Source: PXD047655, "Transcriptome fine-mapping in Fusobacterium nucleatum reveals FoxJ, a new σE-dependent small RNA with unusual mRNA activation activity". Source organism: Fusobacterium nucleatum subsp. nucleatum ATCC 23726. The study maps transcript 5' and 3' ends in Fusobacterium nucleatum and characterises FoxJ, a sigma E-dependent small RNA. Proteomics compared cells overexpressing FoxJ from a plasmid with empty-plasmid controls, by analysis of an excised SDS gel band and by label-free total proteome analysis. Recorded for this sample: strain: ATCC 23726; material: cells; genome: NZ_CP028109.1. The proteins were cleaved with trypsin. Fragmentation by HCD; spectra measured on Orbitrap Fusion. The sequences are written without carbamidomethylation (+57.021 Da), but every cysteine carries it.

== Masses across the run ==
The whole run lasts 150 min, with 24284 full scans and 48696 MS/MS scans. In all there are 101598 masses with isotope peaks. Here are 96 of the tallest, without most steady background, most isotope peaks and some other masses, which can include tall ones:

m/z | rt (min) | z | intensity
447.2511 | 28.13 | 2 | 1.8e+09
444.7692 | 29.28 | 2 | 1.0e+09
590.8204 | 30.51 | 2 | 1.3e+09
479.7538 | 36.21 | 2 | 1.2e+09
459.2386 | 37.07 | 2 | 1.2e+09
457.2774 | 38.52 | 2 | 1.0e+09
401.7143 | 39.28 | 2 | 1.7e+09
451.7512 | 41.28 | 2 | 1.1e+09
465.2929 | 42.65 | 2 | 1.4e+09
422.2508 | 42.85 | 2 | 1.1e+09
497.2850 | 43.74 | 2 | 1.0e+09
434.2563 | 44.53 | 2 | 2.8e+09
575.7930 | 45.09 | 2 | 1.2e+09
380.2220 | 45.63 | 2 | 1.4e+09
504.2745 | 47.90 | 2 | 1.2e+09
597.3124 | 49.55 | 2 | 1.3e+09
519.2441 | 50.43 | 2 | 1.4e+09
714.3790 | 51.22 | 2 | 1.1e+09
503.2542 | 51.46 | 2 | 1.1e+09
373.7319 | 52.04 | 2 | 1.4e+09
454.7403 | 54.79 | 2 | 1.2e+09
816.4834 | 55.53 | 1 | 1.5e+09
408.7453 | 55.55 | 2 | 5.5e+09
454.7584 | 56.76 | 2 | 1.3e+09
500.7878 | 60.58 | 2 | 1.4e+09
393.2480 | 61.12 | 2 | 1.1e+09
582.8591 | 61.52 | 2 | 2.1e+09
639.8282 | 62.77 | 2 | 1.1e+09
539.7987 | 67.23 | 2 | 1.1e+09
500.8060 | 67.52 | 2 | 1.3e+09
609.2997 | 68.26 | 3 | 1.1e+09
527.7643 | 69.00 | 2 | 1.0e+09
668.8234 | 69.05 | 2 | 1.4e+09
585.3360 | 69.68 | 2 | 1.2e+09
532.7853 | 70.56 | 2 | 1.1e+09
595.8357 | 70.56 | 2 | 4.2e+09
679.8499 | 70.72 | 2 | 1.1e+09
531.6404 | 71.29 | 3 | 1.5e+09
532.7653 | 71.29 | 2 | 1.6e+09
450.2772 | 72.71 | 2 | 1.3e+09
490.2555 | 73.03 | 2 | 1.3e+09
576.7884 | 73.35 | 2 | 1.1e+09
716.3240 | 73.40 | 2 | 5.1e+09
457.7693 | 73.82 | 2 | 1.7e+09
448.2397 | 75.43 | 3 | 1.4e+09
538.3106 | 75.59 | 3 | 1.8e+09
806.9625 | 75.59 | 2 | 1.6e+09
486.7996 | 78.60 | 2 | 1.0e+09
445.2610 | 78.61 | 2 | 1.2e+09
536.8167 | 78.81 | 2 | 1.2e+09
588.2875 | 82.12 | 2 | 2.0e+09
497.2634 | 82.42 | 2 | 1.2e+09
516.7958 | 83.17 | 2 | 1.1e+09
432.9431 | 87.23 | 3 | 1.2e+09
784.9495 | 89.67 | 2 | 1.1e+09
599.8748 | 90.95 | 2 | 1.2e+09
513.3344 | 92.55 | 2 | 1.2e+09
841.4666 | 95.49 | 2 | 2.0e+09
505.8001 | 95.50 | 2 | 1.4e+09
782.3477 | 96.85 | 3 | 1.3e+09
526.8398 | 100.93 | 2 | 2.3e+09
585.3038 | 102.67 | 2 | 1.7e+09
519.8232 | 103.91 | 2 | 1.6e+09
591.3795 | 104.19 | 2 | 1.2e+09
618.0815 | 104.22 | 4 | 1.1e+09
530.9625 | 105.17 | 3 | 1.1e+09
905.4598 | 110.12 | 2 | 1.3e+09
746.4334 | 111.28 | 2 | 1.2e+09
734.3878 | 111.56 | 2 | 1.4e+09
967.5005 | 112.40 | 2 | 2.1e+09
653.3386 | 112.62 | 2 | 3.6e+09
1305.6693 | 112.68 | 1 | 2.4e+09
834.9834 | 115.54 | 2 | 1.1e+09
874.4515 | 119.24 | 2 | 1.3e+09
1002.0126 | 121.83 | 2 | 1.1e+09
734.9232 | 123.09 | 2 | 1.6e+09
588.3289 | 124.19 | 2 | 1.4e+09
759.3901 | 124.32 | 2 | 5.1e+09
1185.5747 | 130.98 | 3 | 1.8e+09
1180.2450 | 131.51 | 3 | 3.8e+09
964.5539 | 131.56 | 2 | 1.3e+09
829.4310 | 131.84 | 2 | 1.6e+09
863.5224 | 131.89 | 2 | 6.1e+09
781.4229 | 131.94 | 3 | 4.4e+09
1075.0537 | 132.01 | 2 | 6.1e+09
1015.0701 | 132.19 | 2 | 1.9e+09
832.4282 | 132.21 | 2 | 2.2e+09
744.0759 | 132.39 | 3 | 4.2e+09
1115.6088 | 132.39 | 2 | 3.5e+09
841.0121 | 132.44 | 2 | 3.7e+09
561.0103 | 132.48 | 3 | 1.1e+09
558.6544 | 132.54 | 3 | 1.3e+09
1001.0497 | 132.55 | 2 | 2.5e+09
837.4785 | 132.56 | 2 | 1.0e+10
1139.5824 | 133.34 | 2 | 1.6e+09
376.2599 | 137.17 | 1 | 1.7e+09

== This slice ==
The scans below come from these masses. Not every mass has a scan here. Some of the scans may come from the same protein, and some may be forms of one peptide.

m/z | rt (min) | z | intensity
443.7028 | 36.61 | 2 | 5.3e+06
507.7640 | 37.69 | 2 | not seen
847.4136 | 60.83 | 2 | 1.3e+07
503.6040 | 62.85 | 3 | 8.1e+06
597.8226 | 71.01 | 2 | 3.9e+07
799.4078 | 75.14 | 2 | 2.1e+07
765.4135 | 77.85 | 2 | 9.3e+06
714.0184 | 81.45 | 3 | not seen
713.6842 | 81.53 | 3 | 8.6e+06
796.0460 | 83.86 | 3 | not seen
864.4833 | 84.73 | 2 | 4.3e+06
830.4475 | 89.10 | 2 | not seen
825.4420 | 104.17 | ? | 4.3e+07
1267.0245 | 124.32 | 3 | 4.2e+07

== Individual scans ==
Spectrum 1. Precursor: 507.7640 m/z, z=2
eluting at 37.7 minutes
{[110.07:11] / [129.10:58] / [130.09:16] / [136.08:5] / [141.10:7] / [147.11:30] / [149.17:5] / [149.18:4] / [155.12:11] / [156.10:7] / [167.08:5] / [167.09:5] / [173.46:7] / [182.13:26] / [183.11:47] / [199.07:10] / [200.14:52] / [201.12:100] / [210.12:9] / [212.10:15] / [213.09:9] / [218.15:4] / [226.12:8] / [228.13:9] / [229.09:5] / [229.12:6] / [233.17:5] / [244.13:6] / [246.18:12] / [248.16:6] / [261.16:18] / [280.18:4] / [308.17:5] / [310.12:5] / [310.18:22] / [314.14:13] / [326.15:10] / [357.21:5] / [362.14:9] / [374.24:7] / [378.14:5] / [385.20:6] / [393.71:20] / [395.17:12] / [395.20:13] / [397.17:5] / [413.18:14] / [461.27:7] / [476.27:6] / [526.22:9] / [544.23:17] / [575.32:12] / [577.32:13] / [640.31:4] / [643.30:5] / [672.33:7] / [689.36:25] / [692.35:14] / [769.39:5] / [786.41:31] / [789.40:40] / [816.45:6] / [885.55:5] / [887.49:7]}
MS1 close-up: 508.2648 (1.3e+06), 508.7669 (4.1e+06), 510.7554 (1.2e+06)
Top candidate: DIPNNSINK (confidence 0.99)
Interpreted peaks:
129.10 → y1-18
130.09 → y1-17
147.11 → y1
201.12 → a2
229.12 → b2
244.13 → y2-17
261.16 → y2
326.15 → internal PNN
357.21 → y3-17
374.24 → y3
385.20 → y7-17^2
393.71 → y7^2
413.18 → internal PNNS
461.27 → y4
575.32 → y5
640.31 → internal PNNSIN
672.33 → y6-17
689.36 → y6
769.39 → y7-17
786.41 → y7

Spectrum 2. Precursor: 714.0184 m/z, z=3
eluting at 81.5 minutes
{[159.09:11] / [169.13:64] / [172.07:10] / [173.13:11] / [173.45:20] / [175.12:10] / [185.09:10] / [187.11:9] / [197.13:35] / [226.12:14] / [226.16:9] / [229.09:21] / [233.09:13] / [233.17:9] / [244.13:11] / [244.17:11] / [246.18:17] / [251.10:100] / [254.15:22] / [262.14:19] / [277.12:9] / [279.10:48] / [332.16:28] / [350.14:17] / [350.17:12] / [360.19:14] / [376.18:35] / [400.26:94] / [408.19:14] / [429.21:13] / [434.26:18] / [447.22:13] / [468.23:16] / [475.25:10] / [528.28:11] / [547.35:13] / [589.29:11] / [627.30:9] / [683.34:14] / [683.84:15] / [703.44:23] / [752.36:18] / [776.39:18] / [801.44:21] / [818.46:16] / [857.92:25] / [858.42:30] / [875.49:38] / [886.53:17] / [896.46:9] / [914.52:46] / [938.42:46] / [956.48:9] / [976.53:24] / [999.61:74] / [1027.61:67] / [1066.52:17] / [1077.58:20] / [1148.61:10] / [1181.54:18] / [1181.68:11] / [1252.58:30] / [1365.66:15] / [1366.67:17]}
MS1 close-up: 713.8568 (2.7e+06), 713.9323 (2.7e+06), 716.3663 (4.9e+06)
Top candidate: GGNPVYSVLADKGEYNVNDK at M+1 (confidence 0.99)
Interpreted peaks:
229.09 → b3
244.13 → y2-18
262.14 → y2
332.16 → internal VYS-18
350.14 → internal GEY
350.17 → internal VYS
360.19 → internal PVY
376.18 → y3
408.19 → b5-17
447.22 → internal PVYS
475.25 → y4
589.29 → y5
683.34 → y12^2
683.84 → y12^2+i
752.36 → y6
776.39 → y14^2
857.92 → y15^2
858.42 → y15^2+i
938.42 → y8
1066.52 → y9
1181.54 → y10
1252.58 → y11
1365.66 → y12
1366.67 → y12+i

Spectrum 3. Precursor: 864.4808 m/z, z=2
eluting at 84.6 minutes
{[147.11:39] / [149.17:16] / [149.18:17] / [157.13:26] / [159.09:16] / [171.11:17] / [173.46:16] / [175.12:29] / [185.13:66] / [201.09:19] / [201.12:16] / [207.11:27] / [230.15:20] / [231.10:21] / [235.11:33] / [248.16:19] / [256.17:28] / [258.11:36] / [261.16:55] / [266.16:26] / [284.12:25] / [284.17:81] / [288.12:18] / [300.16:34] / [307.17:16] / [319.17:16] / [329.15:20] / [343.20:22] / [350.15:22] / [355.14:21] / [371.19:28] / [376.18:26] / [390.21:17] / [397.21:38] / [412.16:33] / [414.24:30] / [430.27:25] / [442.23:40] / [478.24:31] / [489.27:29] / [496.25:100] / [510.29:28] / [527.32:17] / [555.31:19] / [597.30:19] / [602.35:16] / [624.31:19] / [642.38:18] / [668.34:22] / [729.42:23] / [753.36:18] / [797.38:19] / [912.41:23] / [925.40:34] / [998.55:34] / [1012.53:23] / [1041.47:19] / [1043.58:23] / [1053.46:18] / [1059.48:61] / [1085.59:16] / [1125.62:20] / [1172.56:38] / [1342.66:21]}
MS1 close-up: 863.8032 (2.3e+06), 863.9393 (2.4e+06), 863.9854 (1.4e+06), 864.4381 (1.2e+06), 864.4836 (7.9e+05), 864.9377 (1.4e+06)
Top candidate: KTGELLSPGEIIIDNK at M+1 (confidence 0.99)
Interpreted peaks:
147.11 → y1
230.15 → b2
261.16 → y2
376.18 → y3
489.27 → y4
602.35 → y5
642.38 → b6
729.42 → b7
998.55 → y9
1012.53 → b10
1085.59 → y10
1125.62 → b11

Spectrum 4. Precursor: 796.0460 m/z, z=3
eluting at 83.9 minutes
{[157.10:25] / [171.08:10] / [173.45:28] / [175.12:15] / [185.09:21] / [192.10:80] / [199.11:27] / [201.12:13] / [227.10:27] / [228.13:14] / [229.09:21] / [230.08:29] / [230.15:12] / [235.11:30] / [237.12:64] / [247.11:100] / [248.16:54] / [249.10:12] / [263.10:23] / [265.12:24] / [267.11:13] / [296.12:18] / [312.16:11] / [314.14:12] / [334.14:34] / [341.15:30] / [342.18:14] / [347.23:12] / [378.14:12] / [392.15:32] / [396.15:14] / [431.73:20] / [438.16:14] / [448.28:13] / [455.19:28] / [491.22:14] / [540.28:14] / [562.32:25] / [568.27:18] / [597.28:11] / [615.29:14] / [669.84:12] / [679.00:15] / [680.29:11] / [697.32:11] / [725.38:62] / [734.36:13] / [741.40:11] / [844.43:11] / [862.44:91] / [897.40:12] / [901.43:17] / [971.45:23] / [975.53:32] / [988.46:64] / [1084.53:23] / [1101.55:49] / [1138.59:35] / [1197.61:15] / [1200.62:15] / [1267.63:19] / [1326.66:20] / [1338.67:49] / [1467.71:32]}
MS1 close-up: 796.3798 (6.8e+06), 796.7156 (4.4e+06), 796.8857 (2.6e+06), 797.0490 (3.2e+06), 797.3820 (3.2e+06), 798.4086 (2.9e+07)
Top candidate: YTSPENNLEAEYIHYNTVTK (confidence 0.99)
Interpreted peaks:
157.10 → internal SP-28
185.09 → internal SP
199.11 → internal PE-28
201.12 → internal TV
227.10 → internal PE
228.13 → internal NL
229.09 → internal NN
230.15 → y2-18
237.12 → a2
247.11 → b2-18
248.16 → y2
265.12 → b2
296.12 → internal SPE-18
314.14 → internal SPE
334.14 → b3-18
341.15 → internal PEN
342.18 → internal NNL
347.23 → y3
431.73 → y7^2
448.28 → y4
455.19 → internal PENN
562.32 → y5
568.27 → internal PENNL
669.84 → y11^2
679.00 → y17^3
697.32 → internal PENNLE
725.38 → y6
734.36 → y12^2
844.43 → y7-18
862.44 → y7
975.53 → y8
1138.59 → y9
1267.63 → y10
1338.67 → y11
1467.71 → y12

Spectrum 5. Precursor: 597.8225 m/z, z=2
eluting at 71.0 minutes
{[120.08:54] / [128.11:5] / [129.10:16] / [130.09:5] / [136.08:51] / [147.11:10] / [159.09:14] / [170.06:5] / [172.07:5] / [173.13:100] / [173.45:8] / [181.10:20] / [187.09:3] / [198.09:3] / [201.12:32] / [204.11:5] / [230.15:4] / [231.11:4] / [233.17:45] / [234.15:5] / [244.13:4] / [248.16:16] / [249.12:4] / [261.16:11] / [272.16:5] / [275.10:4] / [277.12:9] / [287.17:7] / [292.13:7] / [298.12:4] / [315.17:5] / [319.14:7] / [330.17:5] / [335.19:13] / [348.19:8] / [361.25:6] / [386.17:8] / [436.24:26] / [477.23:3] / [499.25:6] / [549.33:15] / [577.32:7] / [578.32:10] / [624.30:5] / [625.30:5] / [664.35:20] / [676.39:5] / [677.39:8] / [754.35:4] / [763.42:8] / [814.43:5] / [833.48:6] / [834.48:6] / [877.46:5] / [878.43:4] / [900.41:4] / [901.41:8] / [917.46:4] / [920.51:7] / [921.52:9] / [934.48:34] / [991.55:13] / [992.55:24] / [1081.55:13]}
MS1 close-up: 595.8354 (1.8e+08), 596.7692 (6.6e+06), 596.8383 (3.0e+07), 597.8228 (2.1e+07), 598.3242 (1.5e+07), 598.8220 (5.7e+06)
Top candidate: IFGNVDITSTK (confidence 0.99)
Interpreted peaks:
120.08 → Imm-F
129.10 → y1-18
130.09 → y1-17
147.11 → y1
230.15 → y2-18
233.17 → a2
248.16 → y2
261.16 → b2
319.14 → internal FGN
330.17 → internal DIT
335.19 → y3
386.17 → internal GNVD
436.24 → y4
549.33 → y5
664.35 → y6
763.42 → y7
877.46 → y8
917.46 → y9-17
934.48 → y9
1081.55 → y10
Apparently also in the isolation window: YQFEFENSK (2+), giving y2 234.15, b2 292.13, y3 348.19, y4 477.23, y5 624.30, y7 900.41

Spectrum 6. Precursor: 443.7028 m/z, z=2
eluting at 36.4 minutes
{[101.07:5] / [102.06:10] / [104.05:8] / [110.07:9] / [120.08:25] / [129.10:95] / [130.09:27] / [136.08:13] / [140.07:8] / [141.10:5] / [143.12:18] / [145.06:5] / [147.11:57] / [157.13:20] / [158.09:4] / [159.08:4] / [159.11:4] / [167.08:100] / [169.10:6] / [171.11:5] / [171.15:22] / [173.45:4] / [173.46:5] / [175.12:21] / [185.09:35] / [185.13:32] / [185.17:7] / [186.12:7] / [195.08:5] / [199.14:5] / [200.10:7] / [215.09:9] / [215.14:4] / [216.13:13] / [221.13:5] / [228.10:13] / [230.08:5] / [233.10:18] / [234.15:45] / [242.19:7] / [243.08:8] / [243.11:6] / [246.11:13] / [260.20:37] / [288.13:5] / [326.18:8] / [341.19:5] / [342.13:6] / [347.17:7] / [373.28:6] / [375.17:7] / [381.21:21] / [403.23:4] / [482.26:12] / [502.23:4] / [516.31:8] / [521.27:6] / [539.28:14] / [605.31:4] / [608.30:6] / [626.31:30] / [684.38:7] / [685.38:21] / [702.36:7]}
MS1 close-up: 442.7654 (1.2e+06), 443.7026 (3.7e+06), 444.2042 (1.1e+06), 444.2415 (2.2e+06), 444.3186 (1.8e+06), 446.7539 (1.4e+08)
Top candidate: EMSGTFSK (confidence 0.98)
Interpreted peaks:
102.06 → a1
104.05 → Imm-M
120.08 → Imm-F
129.10 → y1-18
130.09 → y1-17
147.11 → y1
216.13 → y2-18
228.10 → internal SGT-18
233.10 → a2
234.15 → y2
243.08 → b2-18
246.11 → internal SGT
381.21 → y3
482.26 → y4
521.27 → y5-18
539.28 → y5
608.30 → y6-18
626.31 → y6

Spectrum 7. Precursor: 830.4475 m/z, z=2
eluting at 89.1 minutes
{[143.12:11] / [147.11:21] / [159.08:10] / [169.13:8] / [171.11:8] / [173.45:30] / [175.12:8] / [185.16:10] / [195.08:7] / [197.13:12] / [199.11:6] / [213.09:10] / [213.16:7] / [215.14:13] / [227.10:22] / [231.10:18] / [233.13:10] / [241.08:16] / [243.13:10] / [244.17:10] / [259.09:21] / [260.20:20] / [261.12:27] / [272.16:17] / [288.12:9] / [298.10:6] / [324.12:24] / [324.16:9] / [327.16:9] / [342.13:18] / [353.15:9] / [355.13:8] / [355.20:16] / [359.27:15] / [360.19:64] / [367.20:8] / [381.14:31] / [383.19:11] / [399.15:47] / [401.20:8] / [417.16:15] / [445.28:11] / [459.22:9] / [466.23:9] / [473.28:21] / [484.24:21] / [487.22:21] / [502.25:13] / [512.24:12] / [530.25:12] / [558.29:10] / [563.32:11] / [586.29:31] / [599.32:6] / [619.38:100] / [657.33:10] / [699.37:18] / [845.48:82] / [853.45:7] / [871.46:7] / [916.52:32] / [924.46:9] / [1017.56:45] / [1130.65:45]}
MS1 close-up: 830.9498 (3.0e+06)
Top candidate: EETGILTAPEPYVIK (confidence 0.99)
Interpreted peaks:
143.12 → internal GI-28
147.11 → y1
159.08 → internal TG
171.11 → internal GI
185.16 → internal VI-28
197.13 → internal LT-18
199.11 → internal PE-28
213.16 → internal VI
215.14 → internal LT
227.10 → internal PE
231.10 → a2
233.13 → internal PY-28
241.08 → b2-18
259.09 → b2
260.20 → y2
261.12 → internal PY
272.16 → internal TGI
288.12 → internal ETG
324.16 → internal PEP
342.13 → b3-18
359.27 → y3
360.19 → internal PYV
399.15 → b4-18
401.20 → internal ETGI
417.16 → b4
473.28 → internal PYVI
487.22 → internal PEPY
502.25 → a5
512.24 → b5-18
530.25 → b5
586.29 → internal PEPYV
619.38 → y5
699.37 → internal PEPYVI
845.48 → y7
916.52 → y8
1017.56 → y9
1130.65 → y10

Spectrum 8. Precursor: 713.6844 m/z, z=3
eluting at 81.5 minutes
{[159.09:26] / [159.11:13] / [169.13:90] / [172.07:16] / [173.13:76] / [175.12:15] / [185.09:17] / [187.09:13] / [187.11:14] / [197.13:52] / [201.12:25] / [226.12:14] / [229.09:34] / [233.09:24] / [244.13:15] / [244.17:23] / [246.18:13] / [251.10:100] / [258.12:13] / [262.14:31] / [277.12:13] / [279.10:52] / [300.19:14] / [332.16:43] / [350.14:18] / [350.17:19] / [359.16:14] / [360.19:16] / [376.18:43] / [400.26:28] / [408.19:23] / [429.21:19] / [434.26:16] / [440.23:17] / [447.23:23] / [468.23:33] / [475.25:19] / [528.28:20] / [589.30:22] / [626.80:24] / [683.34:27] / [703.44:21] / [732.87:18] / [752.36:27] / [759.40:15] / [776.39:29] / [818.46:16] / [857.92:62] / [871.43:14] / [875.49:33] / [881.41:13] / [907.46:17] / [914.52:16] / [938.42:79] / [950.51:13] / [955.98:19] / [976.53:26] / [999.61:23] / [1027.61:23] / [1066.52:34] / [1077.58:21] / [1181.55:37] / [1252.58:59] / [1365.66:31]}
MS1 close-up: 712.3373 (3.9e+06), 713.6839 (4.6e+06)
Top candidate: GGNPVYSVLADKGEYNVNDK (confidence 0.99)
Interpreted peaks:
229.09 → b3
244.13 → y2-18
262.14 → y2
300.19 → internal SVL
332.16 → internal VYS-18
350.14 → internal GEY
350.17 → internal VYS
359.16 → y3-17
360.19 → internal PVY
376.18 → y3
408.19 → b5-17
447.23 → internal PVYS
475.25 → y4
589.30 → y5
626.80 → y11^2
683.34 → y12^2
732.87 → y13^2
752.36 → y6
776.39 → y14^2
857.92 → y15^2
881.41 → y7
907.46 → y16^2
938.42 → y8
955.98 → y17^2
1066.52 → y9
1181.55 → y10
1252.58 → y11
1365.66 → y12

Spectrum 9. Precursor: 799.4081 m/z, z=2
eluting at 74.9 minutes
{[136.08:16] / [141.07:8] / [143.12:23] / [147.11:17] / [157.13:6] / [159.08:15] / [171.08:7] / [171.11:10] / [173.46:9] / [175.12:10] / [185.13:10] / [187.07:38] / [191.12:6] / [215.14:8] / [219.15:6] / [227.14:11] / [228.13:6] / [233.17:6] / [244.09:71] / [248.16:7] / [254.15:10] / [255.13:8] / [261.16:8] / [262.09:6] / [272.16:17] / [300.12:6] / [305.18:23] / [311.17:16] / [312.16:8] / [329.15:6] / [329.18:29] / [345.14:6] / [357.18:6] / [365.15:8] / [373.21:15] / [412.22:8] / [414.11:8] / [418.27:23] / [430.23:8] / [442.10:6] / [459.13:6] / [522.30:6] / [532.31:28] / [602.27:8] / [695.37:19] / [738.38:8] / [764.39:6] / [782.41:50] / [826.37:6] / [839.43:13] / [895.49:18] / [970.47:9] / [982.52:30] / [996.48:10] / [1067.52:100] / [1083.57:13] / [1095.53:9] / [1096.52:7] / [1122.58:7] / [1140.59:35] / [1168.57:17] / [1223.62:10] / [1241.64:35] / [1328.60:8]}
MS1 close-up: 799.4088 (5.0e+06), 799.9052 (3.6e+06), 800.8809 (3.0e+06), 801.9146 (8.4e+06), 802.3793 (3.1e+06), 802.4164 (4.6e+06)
Top candidate: GEGLTGTSISYNLGTK (confidence 0.99)
Interpreted peaks:
136.08 → Imm-Y
143.12 → internal GL-28
147.11 → y1
159.08 → a2
171.11 → internal GL
187.07 → b2
215.14 → internal LT
228.13 → internal NL
244.09 → b3
248.16 → y2
254.15 → internal GLT-18
272.16 → internal GLT
305.18 → y3
329.18 → a4
357.18 → b4
365.15 → internal SYN
373.21 → internal LTGT
418.27 → y4
532.31 → y5
695.37 → y6
764.39 → y7-18
782.41 → y7
895.49 → y8
982.52 → y9
1083.57 → y10
1122.58 → y11-18
1140.59 → y11
1223.62 → y12-18
1241.64 → y12

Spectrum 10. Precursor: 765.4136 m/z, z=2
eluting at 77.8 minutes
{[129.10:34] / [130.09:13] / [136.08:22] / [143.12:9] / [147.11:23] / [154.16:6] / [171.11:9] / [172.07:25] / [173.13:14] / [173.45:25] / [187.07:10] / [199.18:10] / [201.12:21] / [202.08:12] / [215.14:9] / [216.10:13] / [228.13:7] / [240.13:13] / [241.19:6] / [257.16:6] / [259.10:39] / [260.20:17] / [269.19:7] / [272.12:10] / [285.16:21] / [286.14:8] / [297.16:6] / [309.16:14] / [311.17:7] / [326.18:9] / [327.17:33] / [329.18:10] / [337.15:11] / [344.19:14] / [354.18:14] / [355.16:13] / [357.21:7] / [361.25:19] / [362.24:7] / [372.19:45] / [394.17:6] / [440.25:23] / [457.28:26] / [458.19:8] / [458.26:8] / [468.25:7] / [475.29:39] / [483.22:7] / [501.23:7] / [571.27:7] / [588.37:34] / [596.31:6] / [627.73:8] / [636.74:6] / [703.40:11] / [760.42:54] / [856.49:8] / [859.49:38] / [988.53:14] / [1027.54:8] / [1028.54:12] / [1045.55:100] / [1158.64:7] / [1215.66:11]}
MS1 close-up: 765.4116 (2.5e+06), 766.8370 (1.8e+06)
Top candidate: LSNGIGEVGDINTLK (confidence 0.99)
Interpreted peaks:
129.10 → y1-18
130.09 → y1-17
143.12 → internal GI-28
147.11 → y1
171.11 → internal GI
172.07 → internal NG
173.13 → a2
187.07 → internal GE
201.12 → b2
202.08 → internal SN
215.14 → internal TL
216.10 → internal NT
228.13 → internal IN
259.10 → internal SNG
260.20 → y2
272.12 → internal VGD
285.16 → internal NGI
286.14 → internal GEV
297.16 → b3-18
311.17 → internal INT-18
329.18 → internal INT
344.19 → a4
354.18 → b4-18
355.16 → b4-17
361.25 → y3
372.19 → b4
457.28 → y4-18
458.26 → y4-17
468.25 → b5-17
475.29 → y4
588.37 → y5
703.40 → y6
760.42 → y7
859.49 → y8
988.53 → y9
1027.54 → y10-18
1045.55 → y10
1158.64 → y11
1215.66 → y12

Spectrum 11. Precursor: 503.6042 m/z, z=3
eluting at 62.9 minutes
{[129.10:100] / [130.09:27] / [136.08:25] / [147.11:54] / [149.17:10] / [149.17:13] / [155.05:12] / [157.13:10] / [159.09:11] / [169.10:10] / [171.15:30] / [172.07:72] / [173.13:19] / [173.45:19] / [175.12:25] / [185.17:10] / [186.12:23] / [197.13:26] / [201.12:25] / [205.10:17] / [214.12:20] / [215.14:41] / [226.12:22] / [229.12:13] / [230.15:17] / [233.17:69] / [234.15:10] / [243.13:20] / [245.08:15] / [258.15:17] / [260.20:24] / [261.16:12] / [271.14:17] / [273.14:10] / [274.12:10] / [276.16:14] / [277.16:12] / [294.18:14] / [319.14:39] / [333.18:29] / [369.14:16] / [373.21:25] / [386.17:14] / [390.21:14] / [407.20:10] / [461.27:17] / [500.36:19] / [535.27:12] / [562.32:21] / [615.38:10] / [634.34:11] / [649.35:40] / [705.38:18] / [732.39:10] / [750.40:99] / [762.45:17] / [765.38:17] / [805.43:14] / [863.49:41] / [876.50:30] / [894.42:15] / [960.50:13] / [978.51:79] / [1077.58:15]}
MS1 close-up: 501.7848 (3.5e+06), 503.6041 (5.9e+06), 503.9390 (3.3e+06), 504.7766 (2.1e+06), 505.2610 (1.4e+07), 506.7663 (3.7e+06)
Compared with scan 5, this peptide measures about 314.16 Da heavier. The peaks in common include that scan's b2 and y1. Shifted by that mass: scan 5's y2 to 562.32 (y5 here), y3 to 649.35 (y6 here), y4 to 750.40 (y7 here), y5 to 863.49 (y8 here), y6 to 978.51 (y9 here).
Top candidate: IFGNVDITSTKGEK (confidence 0.99)
Interpreted peaks:
129.10 → y1-18
130.09 → y1-17
147.11 → y1
233.17 → a2
258.15 → y2-18
261.16 → b2
271.14 → internal GNV
276.16 → y2
319.14 → internal FGN
333.18 → y3
386.17 → internal GNVD
461.27 → y4
562.32 → y5
649.35 → y6
732.39 → y7-18
750.40 → y7
863.49 → y8
960.50 → y9-18
978.51 → y9
1077.58 → y10
Apparently also in the isolation window: KNFDVIIR (2+), giving y1 175.12, b3 390.21, y4 500.36, y5 615.38, y6 762.45, y7 876.50

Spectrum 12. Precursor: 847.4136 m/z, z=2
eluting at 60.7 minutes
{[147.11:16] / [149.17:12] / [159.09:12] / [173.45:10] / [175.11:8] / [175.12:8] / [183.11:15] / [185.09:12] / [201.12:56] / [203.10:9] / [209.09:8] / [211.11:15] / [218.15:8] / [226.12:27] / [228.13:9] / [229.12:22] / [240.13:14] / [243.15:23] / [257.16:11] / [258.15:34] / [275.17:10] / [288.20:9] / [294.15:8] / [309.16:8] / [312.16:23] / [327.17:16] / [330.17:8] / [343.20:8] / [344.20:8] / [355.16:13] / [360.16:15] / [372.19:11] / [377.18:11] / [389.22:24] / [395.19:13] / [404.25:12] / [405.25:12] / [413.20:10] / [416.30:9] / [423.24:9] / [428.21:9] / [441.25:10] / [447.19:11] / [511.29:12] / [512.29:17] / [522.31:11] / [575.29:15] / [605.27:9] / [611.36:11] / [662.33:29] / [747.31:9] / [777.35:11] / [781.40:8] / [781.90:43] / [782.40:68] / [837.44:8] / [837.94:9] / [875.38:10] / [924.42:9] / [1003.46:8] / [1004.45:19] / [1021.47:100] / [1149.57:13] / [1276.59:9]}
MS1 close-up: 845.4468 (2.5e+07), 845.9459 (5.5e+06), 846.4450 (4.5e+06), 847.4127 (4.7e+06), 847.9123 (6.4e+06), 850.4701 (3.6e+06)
Top candidate: EVTTNKPFDSWNQK (confidence 0.99)
Interpreted peaks:
147.11 → y1
159.09 → Imm-W
175.11 → internal TT-28
185.09 → internal TT-18
201.12 → a2
203.10 → internal TT
211.11 → b2-18
229.12 → b2
243.15 → internal NK
257.16 → y2-18
258.15 → y2-17
275.17 → y2
312.16 → b3-18
330.17 → b3
360.16 → internal PFD
372.19 → y3-17
389.22 → y3
413.20 → b4-18
447.19 → internal PFDS
575.29 → y4
662.33 → y5
747.31 → internal PFDSWN
777.35 → y6
924.42 → y7
1003.46 → y8-18
1004.45 → y8-17
1021.47 → y8
1149.57 → y9

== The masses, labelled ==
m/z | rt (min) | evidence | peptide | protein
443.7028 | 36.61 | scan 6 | EMSGTFSK | Organic solvent tolerance-like N-terminal domain-containing protein (D5RBP7)
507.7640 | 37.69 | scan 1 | DIPNNSINK | Organic solvent tolerance-like N-terminal domain-containing protein (D5RBP7)
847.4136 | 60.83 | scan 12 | EVTTNKPFDSWNQK | Organic solvent tolerance-like N-terminal domain-containing protein (D5RBP7)
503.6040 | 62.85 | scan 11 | IFGNVDITSTKGEK | Organic solvent tolerance-like N-terminal domain-containing protein (D5RBP7)
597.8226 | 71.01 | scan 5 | IFGNVDITSTK | Organic solvent tolerance-like N-terminal domain-containing protein (D5RBP7)
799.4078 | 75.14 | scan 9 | GEGLTGTSISYNLGTK | Organic solvent tolerance-like N-terminal domain-containing protein (D5RBP7)
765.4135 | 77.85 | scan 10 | LSNGIGEVGDINTLK | Organic solvent tolerance-like N-terminal domain-containing protein (D5RBP7)
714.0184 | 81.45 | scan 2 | GGNPVYSVLADKGEYNVNDK at M+1 | Organic solvent tolerance-like N-terminal domain-containing protein (D5RBP7)
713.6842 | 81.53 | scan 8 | GGNPVYSVLADKGEYNVNDK | Organic solvent tolerance-like N-terminal domain-containing protein (D5RBP7)
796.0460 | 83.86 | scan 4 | YTSPENNLEAEYIHYNTVTK | Organic solvent tolerance-like N-terminal domain-containing protein (D5RBP7)
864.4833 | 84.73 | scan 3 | KTGELLSPGEIIIDNK at M+1 | Organic solvent tolerance-like N-terminal domain-containing protein (D5RBP7)
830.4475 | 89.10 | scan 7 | EETGILTAPEPYVIK | Organic solvent tolerance-like N-terminal domain-containing protein (D5RBP7)
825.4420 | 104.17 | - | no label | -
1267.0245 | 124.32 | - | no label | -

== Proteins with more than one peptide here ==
- Scans 1, 2, 3, 4, 5, 6, 7, 8, 9, 10, 11 and 12: 11 peptides of Organic solvent tolerance-like N-terminal domain-containing protein (HMPREF0397_0632, D5RBP7). These scans cover residues 190-204, 208-216, 220-227, 303-322, 326-339, 363-412, 438-452 and 470-485 of its 901 residues.